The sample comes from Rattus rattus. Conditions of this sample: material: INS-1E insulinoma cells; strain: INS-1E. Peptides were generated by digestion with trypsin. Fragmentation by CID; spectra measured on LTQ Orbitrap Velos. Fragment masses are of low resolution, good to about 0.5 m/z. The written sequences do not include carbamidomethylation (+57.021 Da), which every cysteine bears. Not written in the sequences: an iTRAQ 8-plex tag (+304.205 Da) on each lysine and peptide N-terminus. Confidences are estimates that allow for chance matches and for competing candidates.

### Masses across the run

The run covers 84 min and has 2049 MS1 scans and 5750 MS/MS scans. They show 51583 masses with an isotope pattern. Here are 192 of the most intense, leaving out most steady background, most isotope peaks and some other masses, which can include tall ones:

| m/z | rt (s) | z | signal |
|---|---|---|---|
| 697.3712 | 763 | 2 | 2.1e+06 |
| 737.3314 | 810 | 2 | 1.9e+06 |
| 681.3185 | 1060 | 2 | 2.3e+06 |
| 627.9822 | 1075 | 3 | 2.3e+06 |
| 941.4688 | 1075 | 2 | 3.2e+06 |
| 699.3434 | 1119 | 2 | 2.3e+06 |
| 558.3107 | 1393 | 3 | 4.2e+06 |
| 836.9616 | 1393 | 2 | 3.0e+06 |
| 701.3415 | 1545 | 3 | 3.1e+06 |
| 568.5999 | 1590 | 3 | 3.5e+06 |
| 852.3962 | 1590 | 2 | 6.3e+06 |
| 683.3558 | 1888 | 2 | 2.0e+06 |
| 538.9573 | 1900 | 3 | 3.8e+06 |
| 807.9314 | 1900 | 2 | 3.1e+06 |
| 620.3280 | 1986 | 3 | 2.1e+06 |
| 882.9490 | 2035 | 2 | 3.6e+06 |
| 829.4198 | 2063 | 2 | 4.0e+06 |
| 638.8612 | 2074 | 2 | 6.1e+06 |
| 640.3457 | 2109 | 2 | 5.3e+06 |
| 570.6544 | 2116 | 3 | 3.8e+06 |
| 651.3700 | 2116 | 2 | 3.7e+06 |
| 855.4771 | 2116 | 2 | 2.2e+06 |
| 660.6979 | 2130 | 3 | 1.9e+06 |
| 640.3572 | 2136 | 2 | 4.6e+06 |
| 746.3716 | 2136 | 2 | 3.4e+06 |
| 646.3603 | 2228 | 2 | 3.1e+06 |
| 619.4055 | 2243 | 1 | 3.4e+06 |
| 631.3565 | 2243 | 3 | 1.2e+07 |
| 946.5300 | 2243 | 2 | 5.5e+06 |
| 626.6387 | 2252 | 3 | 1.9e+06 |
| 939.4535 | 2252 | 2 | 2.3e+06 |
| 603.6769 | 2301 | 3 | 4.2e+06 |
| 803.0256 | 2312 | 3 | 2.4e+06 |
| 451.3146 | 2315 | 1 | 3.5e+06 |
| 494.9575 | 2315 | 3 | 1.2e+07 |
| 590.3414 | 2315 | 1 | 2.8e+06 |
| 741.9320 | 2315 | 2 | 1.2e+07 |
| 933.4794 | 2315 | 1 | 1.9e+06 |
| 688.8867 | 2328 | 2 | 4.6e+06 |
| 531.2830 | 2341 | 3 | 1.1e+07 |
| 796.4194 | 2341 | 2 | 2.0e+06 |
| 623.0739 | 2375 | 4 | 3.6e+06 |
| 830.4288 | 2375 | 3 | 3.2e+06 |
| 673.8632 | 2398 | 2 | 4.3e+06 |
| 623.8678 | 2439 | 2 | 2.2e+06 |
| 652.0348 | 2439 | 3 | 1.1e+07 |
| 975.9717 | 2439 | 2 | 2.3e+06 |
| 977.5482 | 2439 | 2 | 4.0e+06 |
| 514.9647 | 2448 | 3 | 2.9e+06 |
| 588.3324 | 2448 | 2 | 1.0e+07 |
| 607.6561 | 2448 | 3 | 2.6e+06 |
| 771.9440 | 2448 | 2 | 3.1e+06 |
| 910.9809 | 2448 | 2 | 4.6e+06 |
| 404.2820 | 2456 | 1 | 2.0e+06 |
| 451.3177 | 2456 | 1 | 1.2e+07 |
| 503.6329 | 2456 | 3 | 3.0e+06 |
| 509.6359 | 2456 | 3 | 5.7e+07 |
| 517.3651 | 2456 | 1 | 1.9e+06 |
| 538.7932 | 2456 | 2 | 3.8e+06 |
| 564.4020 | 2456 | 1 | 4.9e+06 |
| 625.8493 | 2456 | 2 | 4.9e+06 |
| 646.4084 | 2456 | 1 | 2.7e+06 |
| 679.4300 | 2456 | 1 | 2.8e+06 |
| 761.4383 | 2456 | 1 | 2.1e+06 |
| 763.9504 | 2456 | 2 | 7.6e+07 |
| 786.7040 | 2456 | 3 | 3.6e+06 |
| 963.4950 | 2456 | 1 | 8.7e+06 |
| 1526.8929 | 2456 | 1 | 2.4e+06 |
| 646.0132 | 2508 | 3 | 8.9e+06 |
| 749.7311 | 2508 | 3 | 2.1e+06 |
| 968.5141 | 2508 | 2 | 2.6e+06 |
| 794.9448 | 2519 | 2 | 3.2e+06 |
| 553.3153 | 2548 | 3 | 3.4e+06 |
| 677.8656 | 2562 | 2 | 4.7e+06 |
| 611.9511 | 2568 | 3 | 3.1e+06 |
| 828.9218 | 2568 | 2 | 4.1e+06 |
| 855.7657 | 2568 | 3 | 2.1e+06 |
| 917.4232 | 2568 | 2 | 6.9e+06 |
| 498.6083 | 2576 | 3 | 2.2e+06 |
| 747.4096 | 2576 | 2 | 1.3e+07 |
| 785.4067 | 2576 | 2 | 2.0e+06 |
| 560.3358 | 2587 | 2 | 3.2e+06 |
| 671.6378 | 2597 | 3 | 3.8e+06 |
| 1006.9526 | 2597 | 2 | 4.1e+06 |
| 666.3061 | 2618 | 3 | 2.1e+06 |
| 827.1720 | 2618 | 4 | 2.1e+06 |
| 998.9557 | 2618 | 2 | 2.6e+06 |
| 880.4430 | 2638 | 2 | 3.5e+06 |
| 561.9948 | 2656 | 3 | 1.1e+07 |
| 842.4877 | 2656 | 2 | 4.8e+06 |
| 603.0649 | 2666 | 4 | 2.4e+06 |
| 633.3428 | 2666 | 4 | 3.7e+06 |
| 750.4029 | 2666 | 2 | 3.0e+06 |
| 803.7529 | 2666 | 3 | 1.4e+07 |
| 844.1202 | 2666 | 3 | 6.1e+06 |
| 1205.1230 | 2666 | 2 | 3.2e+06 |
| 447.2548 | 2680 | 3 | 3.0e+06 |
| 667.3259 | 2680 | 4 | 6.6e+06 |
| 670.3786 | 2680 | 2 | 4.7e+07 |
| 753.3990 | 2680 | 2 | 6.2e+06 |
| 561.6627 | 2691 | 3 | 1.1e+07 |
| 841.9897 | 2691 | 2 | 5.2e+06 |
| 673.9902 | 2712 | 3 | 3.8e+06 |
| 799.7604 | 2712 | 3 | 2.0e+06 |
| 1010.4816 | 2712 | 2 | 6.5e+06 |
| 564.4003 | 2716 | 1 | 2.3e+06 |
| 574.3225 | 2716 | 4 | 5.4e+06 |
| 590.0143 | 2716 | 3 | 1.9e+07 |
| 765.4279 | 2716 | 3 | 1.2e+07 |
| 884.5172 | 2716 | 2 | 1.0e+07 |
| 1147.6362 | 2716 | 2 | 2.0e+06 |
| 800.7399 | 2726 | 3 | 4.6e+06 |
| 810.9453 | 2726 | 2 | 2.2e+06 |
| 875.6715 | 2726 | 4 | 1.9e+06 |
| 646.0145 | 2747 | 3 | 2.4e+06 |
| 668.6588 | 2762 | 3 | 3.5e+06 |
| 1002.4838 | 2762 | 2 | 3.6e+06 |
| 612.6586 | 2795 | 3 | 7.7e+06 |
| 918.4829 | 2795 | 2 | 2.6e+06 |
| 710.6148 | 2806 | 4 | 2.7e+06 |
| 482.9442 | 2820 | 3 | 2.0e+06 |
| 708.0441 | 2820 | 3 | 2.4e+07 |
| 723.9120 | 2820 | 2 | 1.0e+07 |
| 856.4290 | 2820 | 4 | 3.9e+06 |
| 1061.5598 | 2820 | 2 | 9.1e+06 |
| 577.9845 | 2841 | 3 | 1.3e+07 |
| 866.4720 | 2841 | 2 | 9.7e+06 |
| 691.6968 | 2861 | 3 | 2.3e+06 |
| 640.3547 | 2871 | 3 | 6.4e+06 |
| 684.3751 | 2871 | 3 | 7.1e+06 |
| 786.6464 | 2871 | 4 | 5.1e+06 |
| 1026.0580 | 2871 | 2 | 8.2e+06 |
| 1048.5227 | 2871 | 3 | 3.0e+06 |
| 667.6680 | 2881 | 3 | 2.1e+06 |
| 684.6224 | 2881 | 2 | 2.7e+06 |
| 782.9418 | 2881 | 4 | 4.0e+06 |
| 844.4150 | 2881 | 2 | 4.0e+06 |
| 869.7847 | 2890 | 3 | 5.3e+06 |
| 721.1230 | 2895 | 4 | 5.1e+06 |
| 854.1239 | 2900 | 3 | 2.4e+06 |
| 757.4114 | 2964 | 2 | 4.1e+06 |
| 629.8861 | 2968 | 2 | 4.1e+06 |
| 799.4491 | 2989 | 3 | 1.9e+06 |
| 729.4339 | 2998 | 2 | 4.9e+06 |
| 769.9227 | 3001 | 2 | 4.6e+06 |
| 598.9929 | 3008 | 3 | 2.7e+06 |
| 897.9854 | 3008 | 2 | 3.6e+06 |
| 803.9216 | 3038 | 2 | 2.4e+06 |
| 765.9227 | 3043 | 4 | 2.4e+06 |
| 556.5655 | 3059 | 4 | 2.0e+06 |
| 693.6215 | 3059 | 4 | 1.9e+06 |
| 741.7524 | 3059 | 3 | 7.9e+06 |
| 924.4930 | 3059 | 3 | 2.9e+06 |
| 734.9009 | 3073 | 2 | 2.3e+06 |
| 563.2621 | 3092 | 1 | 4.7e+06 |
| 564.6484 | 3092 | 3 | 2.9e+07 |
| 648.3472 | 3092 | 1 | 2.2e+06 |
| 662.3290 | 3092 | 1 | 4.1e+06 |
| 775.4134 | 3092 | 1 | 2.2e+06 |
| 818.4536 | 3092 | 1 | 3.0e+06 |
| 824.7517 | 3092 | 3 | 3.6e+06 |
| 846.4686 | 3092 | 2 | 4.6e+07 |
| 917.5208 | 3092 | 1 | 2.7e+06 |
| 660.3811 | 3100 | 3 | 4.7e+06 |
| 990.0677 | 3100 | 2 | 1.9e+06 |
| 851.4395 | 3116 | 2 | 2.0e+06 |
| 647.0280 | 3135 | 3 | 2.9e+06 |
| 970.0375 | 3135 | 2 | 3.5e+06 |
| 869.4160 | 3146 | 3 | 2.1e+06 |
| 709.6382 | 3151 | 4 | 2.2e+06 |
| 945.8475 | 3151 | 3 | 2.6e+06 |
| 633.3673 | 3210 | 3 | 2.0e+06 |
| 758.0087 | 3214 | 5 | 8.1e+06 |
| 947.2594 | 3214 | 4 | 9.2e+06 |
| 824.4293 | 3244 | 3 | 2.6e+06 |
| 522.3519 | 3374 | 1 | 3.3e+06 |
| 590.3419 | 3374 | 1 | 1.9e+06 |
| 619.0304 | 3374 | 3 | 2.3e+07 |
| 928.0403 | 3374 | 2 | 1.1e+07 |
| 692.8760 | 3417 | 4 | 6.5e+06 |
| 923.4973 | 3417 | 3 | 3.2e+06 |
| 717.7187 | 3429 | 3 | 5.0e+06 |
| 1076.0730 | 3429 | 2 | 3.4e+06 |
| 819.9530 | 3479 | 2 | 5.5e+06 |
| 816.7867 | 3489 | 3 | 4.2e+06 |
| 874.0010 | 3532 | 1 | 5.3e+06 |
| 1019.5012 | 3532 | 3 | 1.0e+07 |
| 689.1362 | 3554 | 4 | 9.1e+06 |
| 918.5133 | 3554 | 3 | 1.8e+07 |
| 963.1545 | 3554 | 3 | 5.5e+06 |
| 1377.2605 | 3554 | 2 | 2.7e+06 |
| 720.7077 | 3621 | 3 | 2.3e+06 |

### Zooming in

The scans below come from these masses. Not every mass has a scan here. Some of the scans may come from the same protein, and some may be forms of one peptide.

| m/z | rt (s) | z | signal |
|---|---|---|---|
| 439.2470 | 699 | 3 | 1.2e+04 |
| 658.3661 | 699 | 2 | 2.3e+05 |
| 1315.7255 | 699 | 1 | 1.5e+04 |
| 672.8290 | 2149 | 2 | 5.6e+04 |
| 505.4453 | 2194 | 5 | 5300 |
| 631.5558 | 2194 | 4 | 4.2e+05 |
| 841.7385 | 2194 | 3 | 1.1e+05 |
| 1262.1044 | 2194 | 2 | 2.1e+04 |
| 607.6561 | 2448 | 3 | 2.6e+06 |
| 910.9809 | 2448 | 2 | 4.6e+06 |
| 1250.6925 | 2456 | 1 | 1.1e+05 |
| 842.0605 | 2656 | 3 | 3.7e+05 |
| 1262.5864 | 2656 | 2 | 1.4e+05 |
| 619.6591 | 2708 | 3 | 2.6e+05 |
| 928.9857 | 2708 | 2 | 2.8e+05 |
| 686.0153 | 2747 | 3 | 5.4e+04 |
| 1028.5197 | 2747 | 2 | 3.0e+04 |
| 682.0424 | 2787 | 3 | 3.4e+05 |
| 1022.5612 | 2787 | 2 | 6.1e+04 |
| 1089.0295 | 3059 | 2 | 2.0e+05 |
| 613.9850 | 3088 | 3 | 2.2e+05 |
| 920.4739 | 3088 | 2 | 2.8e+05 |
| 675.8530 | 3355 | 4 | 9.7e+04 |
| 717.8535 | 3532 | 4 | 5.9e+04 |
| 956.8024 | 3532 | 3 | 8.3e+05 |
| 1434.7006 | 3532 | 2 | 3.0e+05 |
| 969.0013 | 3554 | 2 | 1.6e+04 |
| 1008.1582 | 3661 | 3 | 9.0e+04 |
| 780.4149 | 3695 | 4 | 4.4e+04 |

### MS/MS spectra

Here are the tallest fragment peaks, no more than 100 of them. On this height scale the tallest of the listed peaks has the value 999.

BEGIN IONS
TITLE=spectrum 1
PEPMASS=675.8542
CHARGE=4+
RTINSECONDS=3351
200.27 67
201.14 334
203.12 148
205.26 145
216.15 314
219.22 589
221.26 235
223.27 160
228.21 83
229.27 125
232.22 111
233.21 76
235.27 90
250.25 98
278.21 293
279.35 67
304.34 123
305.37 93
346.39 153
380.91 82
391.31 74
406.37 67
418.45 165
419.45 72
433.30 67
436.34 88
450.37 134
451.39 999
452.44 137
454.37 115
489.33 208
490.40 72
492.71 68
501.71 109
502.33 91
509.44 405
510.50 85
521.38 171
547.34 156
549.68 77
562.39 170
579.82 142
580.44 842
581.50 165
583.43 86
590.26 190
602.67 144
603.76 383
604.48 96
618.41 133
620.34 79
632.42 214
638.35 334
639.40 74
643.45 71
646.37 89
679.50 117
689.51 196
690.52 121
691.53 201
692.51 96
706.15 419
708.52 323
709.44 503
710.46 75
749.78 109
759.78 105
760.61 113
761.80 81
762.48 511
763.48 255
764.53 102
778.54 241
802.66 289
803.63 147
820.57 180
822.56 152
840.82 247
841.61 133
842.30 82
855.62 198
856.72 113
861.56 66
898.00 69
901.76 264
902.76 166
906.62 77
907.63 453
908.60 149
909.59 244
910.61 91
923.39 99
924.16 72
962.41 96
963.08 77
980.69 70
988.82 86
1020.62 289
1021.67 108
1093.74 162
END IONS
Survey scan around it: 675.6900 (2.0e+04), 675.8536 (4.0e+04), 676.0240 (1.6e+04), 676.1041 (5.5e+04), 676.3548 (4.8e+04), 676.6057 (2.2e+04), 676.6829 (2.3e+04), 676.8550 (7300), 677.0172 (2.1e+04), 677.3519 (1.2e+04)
Ranked matches:
#1 TDGTVEIYNLSANYFQEK: 99%
Protein: U3 small nucleolar RNA-associated protein 4 homolog (Utp4, Q5I0C9, Rattus norvegicus)
Peak assignments: 451.39 (y1) | 580.44 (y2) | 907.63 (b6) | 706.15 (b10++) | 708.52 (y3) | 1020.62 (b7) | 778.54 (b5) | 855.62 (y4) | 521.38 (b2) | 562.39 (y2-H2O) | 581.50 (y2 M+1) | 908.60 (b6 M+1) | 452.44 (y1 M+1) | 679.50 (b4) | 856.72 (y4 M+1) | 1021.67 (b7 M+1) | 842.30 (b13++) | 433.30 (y1-H2O) | 406.37 (b1)

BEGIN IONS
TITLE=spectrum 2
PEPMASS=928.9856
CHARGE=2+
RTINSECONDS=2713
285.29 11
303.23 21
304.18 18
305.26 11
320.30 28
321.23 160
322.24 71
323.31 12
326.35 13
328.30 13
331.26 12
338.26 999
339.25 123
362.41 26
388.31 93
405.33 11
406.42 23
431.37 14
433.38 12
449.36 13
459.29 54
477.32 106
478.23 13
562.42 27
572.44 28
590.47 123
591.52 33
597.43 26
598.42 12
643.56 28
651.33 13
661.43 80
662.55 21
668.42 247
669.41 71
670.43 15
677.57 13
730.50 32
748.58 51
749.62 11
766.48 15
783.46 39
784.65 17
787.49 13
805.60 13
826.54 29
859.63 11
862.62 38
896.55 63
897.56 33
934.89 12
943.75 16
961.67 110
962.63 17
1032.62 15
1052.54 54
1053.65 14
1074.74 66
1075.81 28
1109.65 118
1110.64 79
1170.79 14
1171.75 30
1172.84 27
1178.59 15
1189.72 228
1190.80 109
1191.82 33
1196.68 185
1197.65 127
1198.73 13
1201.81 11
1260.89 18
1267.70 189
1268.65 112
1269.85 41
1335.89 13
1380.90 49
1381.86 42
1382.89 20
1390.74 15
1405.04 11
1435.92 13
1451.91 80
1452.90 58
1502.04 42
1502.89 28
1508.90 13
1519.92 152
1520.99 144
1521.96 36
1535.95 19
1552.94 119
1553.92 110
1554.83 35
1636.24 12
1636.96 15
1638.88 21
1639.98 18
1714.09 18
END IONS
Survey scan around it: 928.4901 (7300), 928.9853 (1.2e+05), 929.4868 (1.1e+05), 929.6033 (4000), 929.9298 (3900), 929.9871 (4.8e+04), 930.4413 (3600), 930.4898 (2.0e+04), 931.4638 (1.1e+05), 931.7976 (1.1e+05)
Ranked matches:
#1 TALASGGVLDASGDYR: 99%
Protein: Beta-1,4-glucuronyltransferase 1 (B4gat1, D3ZHA1, Rattus norvegicus)
Peak assignments: 338.26 (y2) | 668.42 (y6) | 1189.72 (b10) | 1267.70 (y13) | 1196.68 (y12) | 321.23 (y2-NH3) | 1519.92 (b14) | 1520.99 (b14 M+1) | 1197.65 (y12 M+1) | 590.47 (b3) | 1109.65 (y11) | 1268.65 (y13 M+1) | 961.67 (b8) | 1190.80 (b10 M+1) | 477.32 (b2) | 661.43 (b4) | 1451.91 (y15) | 1110.64 (y11 M+1) | 669.41 (y6 M+1) | 1074.74 (b9) | 896.55 (y8) | 1452.90 (y15 M+1) | 459.29 (b2-H2O) | 1052.54 (y10) | 748.58 (b5) | 1380.90 (y14) | 1381.86 (y14 M+1) | 783.46 (y7) | 862.62 (b7) | 897.56 (y8 M+1) | 591.52 (b3 M+1) | 730.50 (b5-H2O) | 1171.75 (b10-H2O) | 572.44 (b3-H2O) | 643.56 (b4-H2O) | 1075.81 (b9 M+1) | 320.30 (y2-H2O) | 1172.84 (b10-H2O M+1) | 562.42 (a3) | 597.43 (y5) | 406.42 (b1) | 662.55 (b4 M+1) | 784.65 (y7 M+1) | 962.63 (b8 M+1) | 1053.65 (y10 M+1) | 478.23 (b2 M+1) | 598.42 (y5 M+1) | 749.62 (b5 M+1)

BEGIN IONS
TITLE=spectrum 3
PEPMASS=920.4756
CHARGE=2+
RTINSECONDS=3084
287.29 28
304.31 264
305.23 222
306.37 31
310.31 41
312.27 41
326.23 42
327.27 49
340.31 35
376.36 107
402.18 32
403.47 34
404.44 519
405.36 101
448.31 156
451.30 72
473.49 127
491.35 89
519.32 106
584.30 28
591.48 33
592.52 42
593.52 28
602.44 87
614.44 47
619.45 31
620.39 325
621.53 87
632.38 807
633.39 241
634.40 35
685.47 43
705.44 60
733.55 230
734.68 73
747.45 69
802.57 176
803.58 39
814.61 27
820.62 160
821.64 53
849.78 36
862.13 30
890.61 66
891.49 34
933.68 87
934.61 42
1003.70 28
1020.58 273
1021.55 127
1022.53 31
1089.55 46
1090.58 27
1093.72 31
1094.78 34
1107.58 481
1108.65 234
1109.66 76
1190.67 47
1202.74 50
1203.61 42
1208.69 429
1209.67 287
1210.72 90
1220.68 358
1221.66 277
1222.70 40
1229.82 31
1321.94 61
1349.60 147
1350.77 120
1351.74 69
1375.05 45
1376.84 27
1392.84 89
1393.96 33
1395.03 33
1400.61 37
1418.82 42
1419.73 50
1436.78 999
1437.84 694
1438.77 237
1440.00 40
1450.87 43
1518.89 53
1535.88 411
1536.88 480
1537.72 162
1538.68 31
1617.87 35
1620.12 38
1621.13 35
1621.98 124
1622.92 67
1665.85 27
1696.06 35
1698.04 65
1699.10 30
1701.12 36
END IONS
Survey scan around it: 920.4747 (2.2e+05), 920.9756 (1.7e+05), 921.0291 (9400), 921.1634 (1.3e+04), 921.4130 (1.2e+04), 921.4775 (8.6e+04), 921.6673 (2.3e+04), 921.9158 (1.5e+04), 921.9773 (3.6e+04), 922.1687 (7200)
Ranked matches:
#1 VSELSLCDLAGSER: 99%
Protein: Kinesin family member 20B (Kif20b, A0A8I6AFD4, Rattus norvegicus)
Peak assignments: 1436.78 (y13) | 632.38 (y6) | 1437.84 (y13 M+1) | 404.44 (b1) | 1107.58 (y10) | 1536.88 (b12) | 1208.69 (b8) | 1220.68 (y11) | 620.39 (b3) | 1209.67 (b8 M+1) | 1221.66 (y11 M+1) | 1020.58 (y9) | 304.31 (y2) | 633.39 (y6 M+1) | 1108.65 (y10 M+1) | 733.55 (b4) | 802.57 (b5-H2O) | 1537.72 (b12 M+1) | 820.62 (b5) | 448.31 (y4) | 1349.60 (y12) | 1021.55 (y9 M+1) | 473.49 (b2-H2O) | 1350.77 (y12 M+1) | 376.36 (a1) | 519.32 (y5) | 405.36 (b1 M+1) | 491.35 (b2) | 1392.84 (b10) | 621.53 (b3 M+1) | 602.44 (b3-H2O) | 933.68 (b6) | 734.68 (b4 M+1) | 747.45 (y7) | 705.44 (a4) | 821.64 (b5 M+1) | 1518.89 (b12-H2O) | 1202.74 (y11-H2O) | 1419.73 (y13-NH3) | 614.44 (y6-H2O) | 1190.67 (b8-H2O) | 1089.55 (y10-H2O) | 934.61 (b6 M+1) | 1418.82 (y13-H2O) | 592.52 (a3) | 1393.96 (b10 M+1) | 1093.72 (b7) | 287.29 (y2-NH3) | 1665.85 (b13)

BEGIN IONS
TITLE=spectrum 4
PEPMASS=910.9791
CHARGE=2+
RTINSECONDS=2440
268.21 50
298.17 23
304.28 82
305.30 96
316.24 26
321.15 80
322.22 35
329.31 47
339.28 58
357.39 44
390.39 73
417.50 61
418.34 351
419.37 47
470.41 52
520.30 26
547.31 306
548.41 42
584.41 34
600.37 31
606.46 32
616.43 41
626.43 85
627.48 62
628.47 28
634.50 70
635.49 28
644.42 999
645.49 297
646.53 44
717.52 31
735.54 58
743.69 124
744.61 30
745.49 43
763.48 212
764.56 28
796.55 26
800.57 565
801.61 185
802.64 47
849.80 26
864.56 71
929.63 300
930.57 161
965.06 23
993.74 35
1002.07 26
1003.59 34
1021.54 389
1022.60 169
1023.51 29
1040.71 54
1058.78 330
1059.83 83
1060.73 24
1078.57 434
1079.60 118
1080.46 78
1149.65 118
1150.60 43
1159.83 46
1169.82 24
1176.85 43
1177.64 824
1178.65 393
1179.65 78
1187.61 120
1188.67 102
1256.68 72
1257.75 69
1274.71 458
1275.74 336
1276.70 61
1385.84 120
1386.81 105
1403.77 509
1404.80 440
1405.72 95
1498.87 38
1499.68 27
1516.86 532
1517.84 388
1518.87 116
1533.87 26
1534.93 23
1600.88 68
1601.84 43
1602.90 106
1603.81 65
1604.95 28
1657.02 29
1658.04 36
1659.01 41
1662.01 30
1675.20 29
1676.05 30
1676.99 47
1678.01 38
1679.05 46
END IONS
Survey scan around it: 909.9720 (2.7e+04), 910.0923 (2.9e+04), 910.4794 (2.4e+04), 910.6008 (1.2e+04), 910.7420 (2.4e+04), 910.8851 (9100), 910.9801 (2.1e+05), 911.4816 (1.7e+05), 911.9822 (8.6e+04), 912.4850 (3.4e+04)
Ranked matches:
#1 LESEEEGVPSTAIR: 99%
Protein: Cyclin-dependent kinase 1 (Cdk1, P39951, Rattus norvegicus)
Peak assignments: 644.42 (y6) | 1177.64 (b8) | 800.57 (y8) | 1403.77 (y13) | 1274.71 (y12) | 1404.80 (y13 M+1) | 1078.57 (b7) | 1178.65 (b8 M+1) | 1021.54 (b6) | 418.34 (b1) | 1275.74 (y12 M+1) | 1058.78 (y10) | 547.31 (y5 or b2) | 929.63 (y9) | 645.49 (y6 M+1) | 763.48 (b4) | 801.61 (y8 M+1) | 1022.60 (b6 M+1) | 930.57 (y9 M+1) | 743.69 (y7) | 1187.61 (y11) | 1079.60 (b7 M+1) | 1149.65 (a8) | 1188.67 (y11 M+1) | 626.43 (y6-H2O) | 1059.83 (y10 M+1) | 390.39 (a1) | 864.56 (a5) | 634.50 (b3) | 735.54 (a4) | 419.37 (b1 M+1) | 745.49 (b4-H2O) | 616.43 (b3-H2O) | 1003.59 (b6-H2O) | 606.46 (a3) | 744.61 (y7 M+1) | 635.49 (b3 M+1) | 764.56 (b4 M+1) | 1533.87 (b12) | 1534.93 (b12 M+1)

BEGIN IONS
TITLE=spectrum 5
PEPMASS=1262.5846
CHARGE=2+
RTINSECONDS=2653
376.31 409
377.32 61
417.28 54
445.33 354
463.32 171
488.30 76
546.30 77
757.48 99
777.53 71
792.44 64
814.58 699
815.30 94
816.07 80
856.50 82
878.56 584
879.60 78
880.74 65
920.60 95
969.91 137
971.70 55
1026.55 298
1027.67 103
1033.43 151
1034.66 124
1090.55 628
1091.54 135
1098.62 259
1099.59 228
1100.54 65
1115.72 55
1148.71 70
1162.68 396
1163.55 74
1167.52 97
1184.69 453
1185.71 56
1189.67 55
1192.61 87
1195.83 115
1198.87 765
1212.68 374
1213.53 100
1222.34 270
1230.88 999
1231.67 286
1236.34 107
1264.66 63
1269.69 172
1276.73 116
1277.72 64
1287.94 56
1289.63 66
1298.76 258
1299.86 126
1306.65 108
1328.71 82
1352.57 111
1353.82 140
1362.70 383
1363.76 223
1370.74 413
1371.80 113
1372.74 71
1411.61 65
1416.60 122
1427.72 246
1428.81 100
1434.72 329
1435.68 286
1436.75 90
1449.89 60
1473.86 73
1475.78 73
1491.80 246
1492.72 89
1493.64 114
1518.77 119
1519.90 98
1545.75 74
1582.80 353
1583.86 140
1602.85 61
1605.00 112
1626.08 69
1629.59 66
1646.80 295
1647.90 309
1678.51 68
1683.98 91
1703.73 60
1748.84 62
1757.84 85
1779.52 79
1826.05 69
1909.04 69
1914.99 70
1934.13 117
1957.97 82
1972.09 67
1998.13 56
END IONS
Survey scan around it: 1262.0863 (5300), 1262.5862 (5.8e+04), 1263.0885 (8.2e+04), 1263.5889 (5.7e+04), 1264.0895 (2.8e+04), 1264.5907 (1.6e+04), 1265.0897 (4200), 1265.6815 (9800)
Ranked matches:
#1 ASMM[Dioxidation]YLENGTPDTAAM[Oxidation]ALER: 60%
#2 ASM[Dioxidation]MYLENGTPDTAAM[Oxidation]ALER: 30%
Protein: Gamma-soluble NSF attachment protein (Napg, A6IXL2, Rattus norvegicus)
Peak assignments, taking the likeliest candidate: 1090.55 (y10) | 878.56 (y8) | 376.31 (b1) | 1162.68 (b7) | 1362.70 (y13) | 445.33 (b2-H2O) | 1434.72 (b10) | 1647.90 (b12 M+1) | 1646.80 (b12) | 1435.68 (b10 M+1) | 1491.80 (y14) | 1363.76 (y13 M+1) | 463.32 (b2) | 1033.43 (b6) | 1091.54 (y10 M+1) | 1276.73 (b8) | 757.48 (b4) | 920.60 (b5) | 1492.72 (y14 M+1) | 879.60 (y8 M+1) | 488.30 (y4) | 1163.55 (b7 M+1) | 1473.86 (y14-H2O) | 777.53 (y7) | 1277.72 (b8 M+1) | 377.32 (b1 M+1) | 417.28 (y3)

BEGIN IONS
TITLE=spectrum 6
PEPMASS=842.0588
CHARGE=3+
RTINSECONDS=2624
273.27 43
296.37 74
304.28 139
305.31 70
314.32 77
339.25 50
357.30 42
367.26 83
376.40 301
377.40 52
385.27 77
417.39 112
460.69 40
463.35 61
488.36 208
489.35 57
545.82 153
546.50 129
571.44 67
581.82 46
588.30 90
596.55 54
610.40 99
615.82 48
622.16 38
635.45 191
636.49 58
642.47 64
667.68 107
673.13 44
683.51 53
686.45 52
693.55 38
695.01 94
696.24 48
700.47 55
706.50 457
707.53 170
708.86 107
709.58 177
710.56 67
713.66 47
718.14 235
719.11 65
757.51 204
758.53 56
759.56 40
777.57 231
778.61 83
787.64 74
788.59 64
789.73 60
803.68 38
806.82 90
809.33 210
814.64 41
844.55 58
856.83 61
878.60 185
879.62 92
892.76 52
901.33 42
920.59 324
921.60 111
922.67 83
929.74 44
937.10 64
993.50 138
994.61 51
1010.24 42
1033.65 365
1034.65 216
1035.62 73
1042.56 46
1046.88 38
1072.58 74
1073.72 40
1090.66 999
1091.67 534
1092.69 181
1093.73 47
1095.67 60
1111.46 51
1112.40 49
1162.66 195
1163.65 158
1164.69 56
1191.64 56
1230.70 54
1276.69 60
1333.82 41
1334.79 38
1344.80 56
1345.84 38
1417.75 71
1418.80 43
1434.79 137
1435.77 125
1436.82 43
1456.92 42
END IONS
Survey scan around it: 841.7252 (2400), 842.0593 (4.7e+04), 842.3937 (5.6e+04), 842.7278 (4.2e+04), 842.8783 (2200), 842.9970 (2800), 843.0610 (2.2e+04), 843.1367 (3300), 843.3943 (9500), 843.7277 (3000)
Ranked matches:
#1 ASM[Dioxidation]MYLENGTPDTAAM[Oxidation]ALER: 45%
#2 ASMM[Dioxidation]YLENGTPDTAAM[Oxidation]ALER: 45%
Protein: Gamma-soluble NSF attachment protein (Napg, A6IXL2, Rattus norvegicus)
Peak assignments, taking the likeliest candidate: 1090.66 (y10) | 1091.67 (y10 M+1) | 706.50 (y6) | 1033.65 (b6) | 920.59 (b5) | 376.40 (b1) | 718.14 (b10++) | 777.57 (y7) | 1034.65 (b6 M+1) | 488.36 (y4) | 757.51 (b4) | 1162.66 (b7) | 635.45 (y5) | 878.60 (y8) | 707.53 (y6 M+1) | 1163.65 (b7 M+1) | 545.82 (y10++) | 304.28 (y2) | 993.50 (y9) | 1434.79 (b10) | 1435.77 (b10 M+1) | 417.39 (y3) | 921.60 (b5 M+1) | 667.68 (b9++) | 708.86 (b10-H2O++) | 879.62 (y8 M+1) | 778.61 (y7 M+1) | 1417.75 (b10-NH3) | 463.35 (b2) | 1276.69 (b8) | 636.49 (y5 M+1) | 489.35 (y4 M+1) | 758.53 (b4 M+1) | 1191.64 (y11) | 1344.80 (y13-H2O) | 1230.70 (y12-H2O) | 596.55 (y11++) | 377.40 (b1 M+1) | 994.61 (y9 M+1) | 1418.80 (b10-NH3 M+1) | 1333.82 (b9) | 1334.79 (b9 M+1) | 1345.84 (y13-H2O M+1)

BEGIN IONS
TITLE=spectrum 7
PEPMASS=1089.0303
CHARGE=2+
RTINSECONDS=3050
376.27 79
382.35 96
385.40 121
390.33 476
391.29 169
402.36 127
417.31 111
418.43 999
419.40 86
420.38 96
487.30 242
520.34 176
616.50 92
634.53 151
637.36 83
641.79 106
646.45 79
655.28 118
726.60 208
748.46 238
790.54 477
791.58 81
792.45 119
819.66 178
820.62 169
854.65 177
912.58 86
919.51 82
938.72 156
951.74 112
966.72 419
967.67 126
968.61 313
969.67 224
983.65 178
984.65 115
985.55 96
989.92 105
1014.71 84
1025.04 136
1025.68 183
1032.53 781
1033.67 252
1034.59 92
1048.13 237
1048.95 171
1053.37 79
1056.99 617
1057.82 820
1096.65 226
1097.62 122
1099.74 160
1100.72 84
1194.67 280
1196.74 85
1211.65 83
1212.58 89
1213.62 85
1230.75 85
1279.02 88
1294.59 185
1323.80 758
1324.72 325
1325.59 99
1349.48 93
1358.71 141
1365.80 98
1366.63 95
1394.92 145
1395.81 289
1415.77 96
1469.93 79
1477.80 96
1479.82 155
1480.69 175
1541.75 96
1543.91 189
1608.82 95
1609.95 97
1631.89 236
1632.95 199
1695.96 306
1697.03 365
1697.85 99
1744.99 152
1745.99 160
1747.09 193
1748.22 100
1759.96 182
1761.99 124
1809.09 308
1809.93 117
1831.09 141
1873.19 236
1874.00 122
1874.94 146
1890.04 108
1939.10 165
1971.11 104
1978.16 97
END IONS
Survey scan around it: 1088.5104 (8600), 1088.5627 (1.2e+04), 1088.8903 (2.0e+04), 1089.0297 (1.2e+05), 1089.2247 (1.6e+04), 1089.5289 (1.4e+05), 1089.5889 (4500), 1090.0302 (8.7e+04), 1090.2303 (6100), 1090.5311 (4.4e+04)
Ranked matches:
#1 LSENAFDLEAM[Oxidation]SM[Oxidation]LNR: 99%
Protein: Protein SON (Son, F1MAQ7, Rattus norvegicus)
Peak assignments: 418.43 (b1) | 1323.80 (b9) | 390.33 (a1) | 966.72 (b6) | 1324.72 (b9 M+1) | 1194.67 (b8 or y10-NH3) | 748.46 (b4) | 1096.65 (y9) | 1543.91 (y13) | 1759.96 (y15) | 819.66 (b5) | 983.65 (y8) | 938.72 (a6) | 634.53 (b3) | 1394.92 (b10) | 1358.71 (y11) | 402.36 (y3) | 967.67 (b6 M+1) | 1097.62 (y9 M+1) | 984.65 (y8 M+1) | 1541.75 (b11) | 616.50 (b3-H2O) | 419.40 (b1 M+1) | 1211.65 (y10)

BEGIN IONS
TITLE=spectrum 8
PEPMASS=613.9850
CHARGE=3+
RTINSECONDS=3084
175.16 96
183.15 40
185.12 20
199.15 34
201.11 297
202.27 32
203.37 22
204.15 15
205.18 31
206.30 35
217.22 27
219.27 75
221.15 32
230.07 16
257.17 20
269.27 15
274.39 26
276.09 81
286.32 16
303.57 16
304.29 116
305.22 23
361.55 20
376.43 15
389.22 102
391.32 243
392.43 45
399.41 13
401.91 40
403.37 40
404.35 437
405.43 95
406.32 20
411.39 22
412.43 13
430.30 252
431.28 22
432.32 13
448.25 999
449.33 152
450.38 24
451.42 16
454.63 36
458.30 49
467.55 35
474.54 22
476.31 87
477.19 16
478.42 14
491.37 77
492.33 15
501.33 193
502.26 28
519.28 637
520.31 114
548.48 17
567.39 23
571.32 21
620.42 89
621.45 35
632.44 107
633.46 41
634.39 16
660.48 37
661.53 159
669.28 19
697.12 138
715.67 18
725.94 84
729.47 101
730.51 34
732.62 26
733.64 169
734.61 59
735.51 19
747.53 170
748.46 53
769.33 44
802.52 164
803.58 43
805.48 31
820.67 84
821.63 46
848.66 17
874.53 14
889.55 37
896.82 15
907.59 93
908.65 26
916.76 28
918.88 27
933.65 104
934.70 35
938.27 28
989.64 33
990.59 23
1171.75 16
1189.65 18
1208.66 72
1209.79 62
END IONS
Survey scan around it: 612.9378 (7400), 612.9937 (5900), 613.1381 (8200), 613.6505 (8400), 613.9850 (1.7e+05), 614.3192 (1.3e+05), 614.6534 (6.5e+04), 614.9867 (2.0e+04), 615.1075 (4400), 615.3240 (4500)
Same neutral mass as scan 3, in a different charge state and at about the same time. Shared peaks include that scan's b5, b6, b8, y2, y4, y5, y6 and y7.
Ranked matches:
#1 VSELSLCDLAGSER: 99%
Protein: Kinesin family member 20B (Kif20b, A0A8I6AFD4, Rattus norvegicus)
Peak assignments: 448.25 (y4) | 519.28 (y5) | 404.35 (b1) | 430.30 (y4-H2O) | 391.32 (y3) | 501.33 (y5-H2O) | 747.53 (y7) | 733.64 (b4) | 802.52 (b5-H2O) | 661.53 (b9++) | 449.33 (y4 M+1) | 697.12 (b10++) | 304.29 (y2) | 520.31 (y5 M+1) | 632.44 (y6) | 933.65 (b6) | 729.47 (y7-H2O) | 175.16 (y1) | 405.43 (b1 M+1) | 907.59 (y8) | 620.42 (b3) | 820.67 (b5) | 491.37 (b2) | 1208.66 (b8) | 1209.79 (b8 M+1) | 734.61 (b4 M+1) | 748.46 (y7 M+1) | 821.63 (b5 M+1) | 392.43 (y3 M+1) | 803.58 (b5-H2O M+1) | 633.46 (y6 M+1) | 621.45 (b3 M+1) | 934.70 (b6 M+1) | 730.51 (y7-H2O M+1) | 502.26 (y5-H2O M+1) | 908.65 (y8 M+1) | 492.33 (b2 M+1)

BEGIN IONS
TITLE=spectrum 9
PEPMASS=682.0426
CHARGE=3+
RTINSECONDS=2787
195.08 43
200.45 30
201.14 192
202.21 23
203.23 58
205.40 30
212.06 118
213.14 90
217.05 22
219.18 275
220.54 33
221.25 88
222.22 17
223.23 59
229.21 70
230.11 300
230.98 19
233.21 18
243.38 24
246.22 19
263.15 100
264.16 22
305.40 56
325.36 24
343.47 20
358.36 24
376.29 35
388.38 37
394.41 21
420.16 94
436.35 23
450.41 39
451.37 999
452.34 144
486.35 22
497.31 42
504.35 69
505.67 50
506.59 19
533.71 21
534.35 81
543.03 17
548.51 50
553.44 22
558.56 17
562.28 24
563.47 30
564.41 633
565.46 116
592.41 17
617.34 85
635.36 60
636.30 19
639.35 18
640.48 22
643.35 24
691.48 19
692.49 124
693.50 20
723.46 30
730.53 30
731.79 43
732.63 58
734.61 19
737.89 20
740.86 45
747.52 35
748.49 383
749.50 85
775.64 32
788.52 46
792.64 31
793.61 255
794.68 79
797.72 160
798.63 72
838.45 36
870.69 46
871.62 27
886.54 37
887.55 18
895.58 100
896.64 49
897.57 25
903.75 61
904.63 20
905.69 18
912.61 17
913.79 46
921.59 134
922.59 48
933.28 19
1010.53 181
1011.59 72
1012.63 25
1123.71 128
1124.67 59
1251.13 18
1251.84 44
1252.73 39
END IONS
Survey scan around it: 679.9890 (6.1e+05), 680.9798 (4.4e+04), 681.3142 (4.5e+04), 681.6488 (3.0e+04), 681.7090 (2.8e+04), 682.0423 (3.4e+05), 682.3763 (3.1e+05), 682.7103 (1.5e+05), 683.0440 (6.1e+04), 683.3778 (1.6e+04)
Ranked matches:
#1 DNTIM[Oxidation]DLQTQLK: 99%
Protein: ELKS/RAB6-interacting/CAST family member 1 (Erc1, A0A8I6GKZ4, Rattus norvegicus)
Peak assignments: 451.37 (y1) | 564.41 (y2) | 748.49 (b4) | 793.61 (y4) | 1010.53 (b6) | 797.72 (b11++) | 452.34 (y1 M+1) | 921.59 (y5) | 1123.71 (b7) | 692.49 (y3) | 565.46 (y2 M+1) | 895.58 (b5) | 420.16 (b1) | 749.50 (b4 M+1) | 617.34 (b3-H2O or b8-H2O++) | 534.35 (b2) | 794.68 (y4 M+1) | 1011.59 (b6 M+1) | 635.36 (b3) | 1124.67 (b7 M+1) | 896.64 (b5 M+1) | 922.59 (y5 M+1) | 775.64 (y4-H2O) | 730.53 (b4-H2O) | 693.50 (y3 M+1) | 636.30 (b3 M+1)

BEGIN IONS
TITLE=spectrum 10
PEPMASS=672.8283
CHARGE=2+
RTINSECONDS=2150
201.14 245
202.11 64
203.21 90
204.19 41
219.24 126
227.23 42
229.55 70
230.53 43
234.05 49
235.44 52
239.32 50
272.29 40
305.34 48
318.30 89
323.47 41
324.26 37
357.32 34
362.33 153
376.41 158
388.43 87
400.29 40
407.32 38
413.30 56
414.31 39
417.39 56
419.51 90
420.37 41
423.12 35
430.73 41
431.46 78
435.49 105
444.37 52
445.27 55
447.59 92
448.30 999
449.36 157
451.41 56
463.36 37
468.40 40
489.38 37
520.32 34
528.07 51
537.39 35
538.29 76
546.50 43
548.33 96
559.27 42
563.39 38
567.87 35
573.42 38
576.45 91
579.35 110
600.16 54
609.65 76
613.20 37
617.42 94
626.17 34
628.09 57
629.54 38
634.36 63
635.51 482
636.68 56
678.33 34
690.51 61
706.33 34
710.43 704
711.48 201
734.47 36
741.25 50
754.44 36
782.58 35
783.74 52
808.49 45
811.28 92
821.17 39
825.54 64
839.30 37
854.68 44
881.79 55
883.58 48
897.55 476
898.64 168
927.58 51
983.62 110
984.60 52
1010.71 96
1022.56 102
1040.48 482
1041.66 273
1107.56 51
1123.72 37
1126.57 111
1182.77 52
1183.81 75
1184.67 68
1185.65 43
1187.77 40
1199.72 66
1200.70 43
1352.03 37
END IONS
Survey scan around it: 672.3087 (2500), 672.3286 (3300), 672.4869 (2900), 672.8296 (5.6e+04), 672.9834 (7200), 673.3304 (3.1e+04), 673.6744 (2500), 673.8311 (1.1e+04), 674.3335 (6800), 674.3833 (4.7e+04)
Ranked matches:
#1 GTGDFDLCR: 99%
Protein: nucleoside-triphosphate phosphatase (Entpd4, A6HTH4, Rattus norvegicus)
Peak assignments: 448.30 (y3) | 710.43 (y5) | 635.51 (b4) | 897.55 (b6) | 711.48 (y5 M+1) | 898.64 (b6 M+1) | 449.36 (y3 M+1) | 362.33 (b1) | 983.62 (y8) | 435.49 (a2) | 1010.71 (b7) | 617.42 (b4-H2O) | 318.30 (y2-NH3) | 825.54 (y6) | 636.68 (b4 M+1) | 413.30 (y6++) | 984.60 (y8 M+1) | 808.49 (y6-NH3) | 563.39 (y4) | 463.36 (b2) | 782.58 (b5) | 520.32 (b3)

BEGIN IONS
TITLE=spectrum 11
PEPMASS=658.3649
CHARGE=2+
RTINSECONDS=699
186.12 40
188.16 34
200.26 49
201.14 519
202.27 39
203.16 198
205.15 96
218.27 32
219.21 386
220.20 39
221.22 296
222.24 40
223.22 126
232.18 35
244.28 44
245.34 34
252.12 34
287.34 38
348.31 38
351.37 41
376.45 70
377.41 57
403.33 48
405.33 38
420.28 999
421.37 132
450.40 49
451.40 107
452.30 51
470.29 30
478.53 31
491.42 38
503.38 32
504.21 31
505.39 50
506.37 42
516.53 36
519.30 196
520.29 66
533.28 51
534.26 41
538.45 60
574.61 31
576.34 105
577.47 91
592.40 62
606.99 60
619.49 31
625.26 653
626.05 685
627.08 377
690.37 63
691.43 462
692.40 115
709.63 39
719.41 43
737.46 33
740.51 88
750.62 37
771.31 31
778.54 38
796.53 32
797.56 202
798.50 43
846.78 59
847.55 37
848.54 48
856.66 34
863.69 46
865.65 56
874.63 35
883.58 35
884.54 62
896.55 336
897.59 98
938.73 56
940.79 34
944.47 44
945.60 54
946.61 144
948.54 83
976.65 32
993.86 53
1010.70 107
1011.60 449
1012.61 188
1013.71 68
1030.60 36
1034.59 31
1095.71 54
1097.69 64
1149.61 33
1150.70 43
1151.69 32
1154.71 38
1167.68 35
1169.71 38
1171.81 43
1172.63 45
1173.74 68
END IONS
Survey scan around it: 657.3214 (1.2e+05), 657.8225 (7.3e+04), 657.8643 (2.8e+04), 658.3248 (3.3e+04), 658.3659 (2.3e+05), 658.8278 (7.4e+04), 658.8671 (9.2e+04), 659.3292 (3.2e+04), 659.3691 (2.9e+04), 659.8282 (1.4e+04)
Ranked matches:
#1 DVGDSSK: 90%
Protein: G patch domain containing 8 (Gpatch8, A0A8I6G8E6, Rattus norvegicus)
Peak assignments: 420.28 (b1) | 625.26 (y3) | 691.43 (b4) | 896.55 (y6) | 797.56 (y5) | 519.30 (b2) | 421.37 (b1 M+1) | 692.40 (b4 M+1) | 451.40 (y1) | 576.34 (b3) | 897.59 (y6 M+1) | 740.51 (y4) | 538.45 (y2) | 798.50 (y5 M+1) | 778.54 (b5) | 491.42 (a2)

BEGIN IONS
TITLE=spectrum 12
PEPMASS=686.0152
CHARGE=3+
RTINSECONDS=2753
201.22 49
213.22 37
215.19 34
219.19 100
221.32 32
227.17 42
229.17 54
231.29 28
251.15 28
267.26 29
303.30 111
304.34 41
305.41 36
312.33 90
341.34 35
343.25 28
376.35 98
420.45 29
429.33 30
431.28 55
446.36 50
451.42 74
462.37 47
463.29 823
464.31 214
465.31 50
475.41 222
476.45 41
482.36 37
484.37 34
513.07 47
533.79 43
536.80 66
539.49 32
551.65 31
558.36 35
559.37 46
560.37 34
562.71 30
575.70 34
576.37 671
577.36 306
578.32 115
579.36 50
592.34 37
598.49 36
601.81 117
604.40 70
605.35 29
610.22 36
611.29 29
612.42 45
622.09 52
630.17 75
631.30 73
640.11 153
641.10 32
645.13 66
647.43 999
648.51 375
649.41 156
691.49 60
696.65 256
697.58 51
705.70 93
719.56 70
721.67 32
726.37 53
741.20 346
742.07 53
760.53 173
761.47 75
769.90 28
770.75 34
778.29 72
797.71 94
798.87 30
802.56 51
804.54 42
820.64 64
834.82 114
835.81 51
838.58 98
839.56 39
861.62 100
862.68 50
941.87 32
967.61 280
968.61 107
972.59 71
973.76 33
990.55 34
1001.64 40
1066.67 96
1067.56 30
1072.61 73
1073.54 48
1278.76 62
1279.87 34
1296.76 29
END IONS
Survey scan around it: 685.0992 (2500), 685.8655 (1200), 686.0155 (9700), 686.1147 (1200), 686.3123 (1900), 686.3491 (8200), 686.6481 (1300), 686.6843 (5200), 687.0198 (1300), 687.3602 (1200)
Ranked matches:
#1 AVEDTM[Oxidation]VETIALCQR: 99%
Protein: VPS8 subunit of CORVET complex (Vps8, A0A8I5XWN5, Rattus norvegicus)
Peak assignments: 647.43 (y5) | 463.29 (y3) | 576.37 (y4) | 648.51 (y5 M+1) | 741.20 (b11++) | 577.36 (y4 M+1) | 967.61 (b6) | 696.65 (b10-H2O++) | 475.41 (b2) | 464.31 (y3 M+1) | 760.53 (y6) | 640.11 (b9-H2O++) | 303.30 (y2) | 968.61 (b6 M+1) | 861.62 (y7) | 376.35 (b1) | 1066.67 (b7) | 797.71 (b12++) | 705.70 (b10++) | 761.47 (y6 M+1) | 604.40 (b3) | 719.56 (b4) | 820.64 (b5) | 1278.76 (b9-H2O) | 431.28 (y7++) | 802.56 (b5-H2O) | 862.68 (y7 M+1) | 559.37 (y4-NH3) | 476.45 (b2 M+1) | 558.36 (y4-H2O) | 990.55 (y8) | 1279.87 (b9-H2O M+1) | 1067.56 (b7 M+1) | 1296.76 (b9) | 605.35 (b3 M+1)

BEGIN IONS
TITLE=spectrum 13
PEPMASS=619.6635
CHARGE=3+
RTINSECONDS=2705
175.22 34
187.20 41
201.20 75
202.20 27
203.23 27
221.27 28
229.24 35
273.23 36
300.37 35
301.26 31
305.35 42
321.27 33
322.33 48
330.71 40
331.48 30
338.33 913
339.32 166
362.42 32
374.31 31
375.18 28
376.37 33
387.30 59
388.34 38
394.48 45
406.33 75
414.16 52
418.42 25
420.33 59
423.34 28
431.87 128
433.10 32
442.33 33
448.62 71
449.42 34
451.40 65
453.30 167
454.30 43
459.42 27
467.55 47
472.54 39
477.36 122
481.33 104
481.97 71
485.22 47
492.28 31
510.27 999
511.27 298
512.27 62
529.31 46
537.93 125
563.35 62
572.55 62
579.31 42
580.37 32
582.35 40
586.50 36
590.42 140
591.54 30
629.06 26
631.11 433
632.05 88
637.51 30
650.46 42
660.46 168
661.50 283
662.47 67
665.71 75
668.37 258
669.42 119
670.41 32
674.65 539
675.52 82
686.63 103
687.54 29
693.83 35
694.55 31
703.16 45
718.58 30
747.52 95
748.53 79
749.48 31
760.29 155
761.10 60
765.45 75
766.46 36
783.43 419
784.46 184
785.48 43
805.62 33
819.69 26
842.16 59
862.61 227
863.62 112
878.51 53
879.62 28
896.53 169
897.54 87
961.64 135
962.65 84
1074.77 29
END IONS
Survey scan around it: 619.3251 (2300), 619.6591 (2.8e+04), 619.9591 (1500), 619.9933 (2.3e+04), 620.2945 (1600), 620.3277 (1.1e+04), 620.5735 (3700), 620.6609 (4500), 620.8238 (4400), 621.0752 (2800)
The same neutral mass as scan 2, at another charge and at about the same time. Shared peaks include scan 2's b4, b7, b8, b9, y2, y6, y7 and y8.
Ranked matches:
#1 TALASGGVLDASGDYR: 90%
Protein: Beta-1,4-glucuronyltransferase 1 (B4gat1, D3ZHA1, Rattus norvegicus)
Peak assignments: 510.27 (y4) | 338.33 (y2) | 674.65 (b12++) | 631.11 (b11++) | 783.43 (y7) | 511.27 (y4 M+1) | 661.50 (b4) | 668.37 (y6) | 862.61 (b7) | 784.46 (y7 M+1) | 896.53 (y8) | 453.30 (y3) | 760.29 (b14++) | 590.42 (b3) | 961.64 (b8) | 431.87 (b7++) | 537.93 (b9++) | 477.36 (b2) | 669.42 (y6 M+1) | 863.62 (b7 M+1) | 481.33 (b8++) | 897.54 (y8 M+1) | 962.65 (b8 M+1) | 406.33 (b1) | 662.47 (b4 M+1) | 454.30 (y3 M+1) | 579.31 (y5-H2O) | 175.22 (y1) | 321.27 (y2-NH3) | 805.62 (b6) | 492.28 (y4-H2O) | 591.54 (b3 M+1) | 1074.77 (b9)

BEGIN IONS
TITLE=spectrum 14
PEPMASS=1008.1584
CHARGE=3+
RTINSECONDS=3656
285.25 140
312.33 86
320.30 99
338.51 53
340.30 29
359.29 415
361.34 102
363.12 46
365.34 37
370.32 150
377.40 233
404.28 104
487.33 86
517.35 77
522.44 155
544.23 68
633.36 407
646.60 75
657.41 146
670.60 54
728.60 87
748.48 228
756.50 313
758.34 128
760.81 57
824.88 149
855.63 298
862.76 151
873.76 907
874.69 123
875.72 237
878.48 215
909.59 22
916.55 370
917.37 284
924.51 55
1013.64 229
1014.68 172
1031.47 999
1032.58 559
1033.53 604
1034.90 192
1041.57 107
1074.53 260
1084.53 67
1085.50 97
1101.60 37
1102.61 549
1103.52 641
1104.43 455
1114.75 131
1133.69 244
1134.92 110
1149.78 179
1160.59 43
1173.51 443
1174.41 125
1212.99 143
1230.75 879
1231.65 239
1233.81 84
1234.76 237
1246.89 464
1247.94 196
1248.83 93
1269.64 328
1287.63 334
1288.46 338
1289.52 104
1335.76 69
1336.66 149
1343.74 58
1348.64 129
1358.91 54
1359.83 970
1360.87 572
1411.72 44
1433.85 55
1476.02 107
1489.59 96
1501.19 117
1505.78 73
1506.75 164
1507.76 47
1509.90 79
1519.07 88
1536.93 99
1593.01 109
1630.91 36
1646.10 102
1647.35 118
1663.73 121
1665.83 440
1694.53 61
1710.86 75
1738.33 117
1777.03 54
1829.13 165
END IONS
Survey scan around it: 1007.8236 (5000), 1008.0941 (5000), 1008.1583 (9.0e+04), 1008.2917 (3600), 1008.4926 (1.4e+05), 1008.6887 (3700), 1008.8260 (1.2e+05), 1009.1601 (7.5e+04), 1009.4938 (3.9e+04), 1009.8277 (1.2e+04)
Ranked matches: unidentified

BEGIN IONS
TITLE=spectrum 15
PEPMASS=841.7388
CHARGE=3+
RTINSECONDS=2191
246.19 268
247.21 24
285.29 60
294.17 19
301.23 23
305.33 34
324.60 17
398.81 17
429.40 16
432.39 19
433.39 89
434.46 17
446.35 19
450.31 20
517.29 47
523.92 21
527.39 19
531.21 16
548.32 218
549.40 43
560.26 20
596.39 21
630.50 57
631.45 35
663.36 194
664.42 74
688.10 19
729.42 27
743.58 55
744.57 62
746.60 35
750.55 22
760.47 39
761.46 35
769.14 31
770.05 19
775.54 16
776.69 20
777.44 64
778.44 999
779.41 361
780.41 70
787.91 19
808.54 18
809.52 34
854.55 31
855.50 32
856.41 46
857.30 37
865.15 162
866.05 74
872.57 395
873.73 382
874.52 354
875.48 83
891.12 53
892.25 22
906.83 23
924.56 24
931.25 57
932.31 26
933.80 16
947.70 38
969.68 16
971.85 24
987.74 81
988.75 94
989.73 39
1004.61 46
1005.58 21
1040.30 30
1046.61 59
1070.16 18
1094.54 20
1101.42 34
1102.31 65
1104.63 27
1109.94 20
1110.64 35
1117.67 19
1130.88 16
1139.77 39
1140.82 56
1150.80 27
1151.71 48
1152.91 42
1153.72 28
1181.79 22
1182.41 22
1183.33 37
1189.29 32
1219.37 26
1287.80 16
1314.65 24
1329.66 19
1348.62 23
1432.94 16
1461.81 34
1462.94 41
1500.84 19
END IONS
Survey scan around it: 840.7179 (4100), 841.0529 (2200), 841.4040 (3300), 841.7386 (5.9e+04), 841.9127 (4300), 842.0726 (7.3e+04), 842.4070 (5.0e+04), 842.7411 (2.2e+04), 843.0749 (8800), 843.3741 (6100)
Ranked matches:
#1 QDDDQRSSHYDELLAAEAR: 99%
Protein: Staphylococcal nuclease domain-containing protein 1 (Snd1, Q66X93, Rattus norvegicus)
Peak assignments: 778.44 (b4) | 872.57 (y8) | 779.41 (b4 M+1) | 246.19 (y2) | 548.32 (b2) | 663.36 (b3) | 988.75 (y17++) | 433.39 (b1) | 987.74 (y9) | 664.42 (b3 M+1) | 630.50 (y6) | 931.25 (y16++) | 743.58 (y7) | 891.12 (b12++) | 517.29 (y5) | 549.40 (b2 M+1) | 1139.77 (b17++) | 947.70 (b13++) | 1461.81 (y13) | 809.52 (y14++) | 855.50 (y8-NH3) | 854.55 (y8-H2O) | 769.14 (b10++) | 1150.80 (y10) | 434.46 (b1 M+1)

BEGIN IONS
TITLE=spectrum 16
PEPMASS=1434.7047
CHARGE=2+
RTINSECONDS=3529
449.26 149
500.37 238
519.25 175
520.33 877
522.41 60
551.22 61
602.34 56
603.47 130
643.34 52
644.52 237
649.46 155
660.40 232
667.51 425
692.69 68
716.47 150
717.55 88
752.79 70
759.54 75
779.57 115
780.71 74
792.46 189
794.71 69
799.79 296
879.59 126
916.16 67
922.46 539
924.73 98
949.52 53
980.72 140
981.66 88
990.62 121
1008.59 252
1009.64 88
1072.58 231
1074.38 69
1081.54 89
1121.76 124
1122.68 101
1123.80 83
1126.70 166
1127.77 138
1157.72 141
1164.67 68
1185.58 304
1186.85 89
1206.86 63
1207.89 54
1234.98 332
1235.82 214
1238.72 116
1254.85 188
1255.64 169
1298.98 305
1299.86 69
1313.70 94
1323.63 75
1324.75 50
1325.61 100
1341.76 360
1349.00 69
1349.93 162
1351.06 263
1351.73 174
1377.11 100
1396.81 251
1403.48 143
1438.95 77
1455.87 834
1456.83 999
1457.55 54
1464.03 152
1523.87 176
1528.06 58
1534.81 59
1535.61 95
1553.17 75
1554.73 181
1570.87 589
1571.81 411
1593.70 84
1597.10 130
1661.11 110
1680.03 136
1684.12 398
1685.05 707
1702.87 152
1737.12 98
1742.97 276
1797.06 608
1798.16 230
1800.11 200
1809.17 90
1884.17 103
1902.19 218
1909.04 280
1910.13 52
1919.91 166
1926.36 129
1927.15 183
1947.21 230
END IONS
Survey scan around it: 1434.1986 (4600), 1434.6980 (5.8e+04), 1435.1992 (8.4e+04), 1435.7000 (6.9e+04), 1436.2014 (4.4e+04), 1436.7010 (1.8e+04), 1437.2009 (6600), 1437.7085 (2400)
Ranked matches:
#1 SQM[Oxidation]IYEIIDNSQGFYVCPVER: 90%
Protein: Phosphoserine aminotransferase (Psat1, A0A0G2KAC0, Rattus norvegicus)
Peak assignments: 520.33 (b2) | 1455.87 (y12) | 1797.06 (y15) | 1570.87 (y13) | 922.46 (y7) | 667.51 (b3) | 1571.81 (y13 M+1) | 1684.12 (y14) | 1341.76 (y11) | 1298.98 (b8) | 1185.58 (b7) | 1909.04 (y16-NH3) | 1742.97 (b12) | 1396.81 (b9-NH3) | 500.37 (y4) | 660.40 (y5) | 1072.58 (b6) | 1947.21 (b14) | 1798.16 (y15 M+1) | 1800.11 (b13) | 1254.85 (y10) | 1126.70 (y9) | 649.46 (b3-H2O) | 1157.72 (a7) | 1127.77 (y9 M+1) | 1438.95 (y12-NH3) | 759.54 (y6) | 1323.63 (y11-H2O) | 1299.86 (b8 M+1) | 1528.06 (b10) | 1910.13 (y16-NH3 M+1) | 643.34 (y5-NH3)

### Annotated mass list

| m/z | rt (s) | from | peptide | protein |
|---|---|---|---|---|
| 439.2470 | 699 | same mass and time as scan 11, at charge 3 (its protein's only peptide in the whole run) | DVGDSSK | Gpatch8 (rests on one peptide) |
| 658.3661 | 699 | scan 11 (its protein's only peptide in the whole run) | DVGDSSK | Gpatch8 (rests on one peptide) |
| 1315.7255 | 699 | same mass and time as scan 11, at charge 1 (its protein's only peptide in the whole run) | DVGDSSK | Gpatch8 (rests on one peptide) |
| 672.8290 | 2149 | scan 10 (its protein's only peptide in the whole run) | GTGDFDLCR | Entpd4 (rests on one peptide) |
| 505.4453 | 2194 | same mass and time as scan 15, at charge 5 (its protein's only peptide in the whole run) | QDDDQRSSHYDELLAAEAR | Snd1 (rests on one peptide) |
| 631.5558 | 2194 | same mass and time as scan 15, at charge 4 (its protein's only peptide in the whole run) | QDDDQRSSHYDELLAAEAR | Snd1 (rests on one peptide) |
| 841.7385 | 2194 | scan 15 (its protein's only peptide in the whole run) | QDDDQRSSHYDELLAAEAR | Snd1 (rests on one peptide) |
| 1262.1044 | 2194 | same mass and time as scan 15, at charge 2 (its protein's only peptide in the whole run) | QDDDQRSSHYDELLAAEAR | Snd1 (rests on one peptide) |
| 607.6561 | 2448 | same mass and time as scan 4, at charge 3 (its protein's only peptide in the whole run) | LESEEEGVPSTAIR | Cdk1 (rests on one peptide) |
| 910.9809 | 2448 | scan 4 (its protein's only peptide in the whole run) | LESEEEGVPSTAIR | Cdk1 (rests on one peptide) |
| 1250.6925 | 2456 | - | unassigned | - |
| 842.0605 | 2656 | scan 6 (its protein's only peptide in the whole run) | ASM[Dioxidation]MYLENGTPDTAAM[Oxidation]ALER (site uncertain) | Napg (rests on one peptide) |
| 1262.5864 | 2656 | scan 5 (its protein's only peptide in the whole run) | ASMM[Dioxidation]YLENGTPDTAAM[Oxidation]ALER (site uncertain) | Napg (rests on one peptide) |
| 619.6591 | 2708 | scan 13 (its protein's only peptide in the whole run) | TALASGGVLDASGDYR | B4gat1 (rests on one peptide) |
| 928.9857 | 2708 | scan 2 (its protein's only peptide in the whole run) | TALASGGVLDASGDYR | B4gat1 (rests on one peptide) |
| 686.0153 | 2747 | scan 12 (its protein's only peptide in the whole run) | AVEDTM[Oxidation]VETIALCQR | Vps8 (rests on one peptide) |
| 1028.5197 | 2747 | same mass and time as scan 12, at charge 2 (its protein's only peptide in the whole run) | AVEDTM[Oxidation]VETIALCQR | Vps8 (rests on one peptide) |
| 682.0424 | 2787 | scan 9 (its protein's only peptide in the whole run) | DNTIM[Oxidation]DLQTQLK | Erc1 (rests on one peptide) |
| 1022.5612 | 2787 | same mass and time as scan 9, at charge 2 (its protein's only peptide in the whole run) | DNTIM[Oxidation]DLQTQLK | Erc1 (rests on one peptide) |
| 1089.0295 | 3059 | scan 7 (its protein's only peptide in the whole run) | LSENAFDLEAM[Oxidation]SM[Oxidation]LNR | Son (rests on one peptide) |
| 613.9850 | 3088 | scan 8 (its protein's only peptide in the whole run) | VSELSLCDLAGSER | Kif20b (rests on one peptide) |
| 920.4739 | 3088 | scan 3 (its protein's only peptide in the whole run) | VSELSLCDLAGSER | Kif20b (rests on one peptide) |
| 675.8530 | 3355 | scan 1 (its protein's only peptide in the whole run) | TDGTVEIYNLSANYFQEK | Utp4 (rests on one peptide) |
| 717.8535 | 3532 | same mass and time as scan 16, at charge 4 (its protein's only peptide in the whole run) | SQM[Oxidation]IYEIIDNSQGFYVCPVER | Psat1 (rests on one peptide) |
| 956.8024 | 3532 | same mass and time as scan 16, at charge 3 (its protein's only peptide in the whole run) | SQM[Oxidation]IYEIIDNSQGFYVCPVER | Psat1 (rests on one peptide) |
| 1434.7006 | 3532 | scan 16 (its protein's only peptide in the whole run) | SQM[Oxidation]IYEIIDNSQGFYVCPVER | Psat1 (rests on one peptide) |
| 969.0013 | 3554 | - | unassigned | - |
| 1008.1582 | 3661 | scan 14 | unassigned | - |
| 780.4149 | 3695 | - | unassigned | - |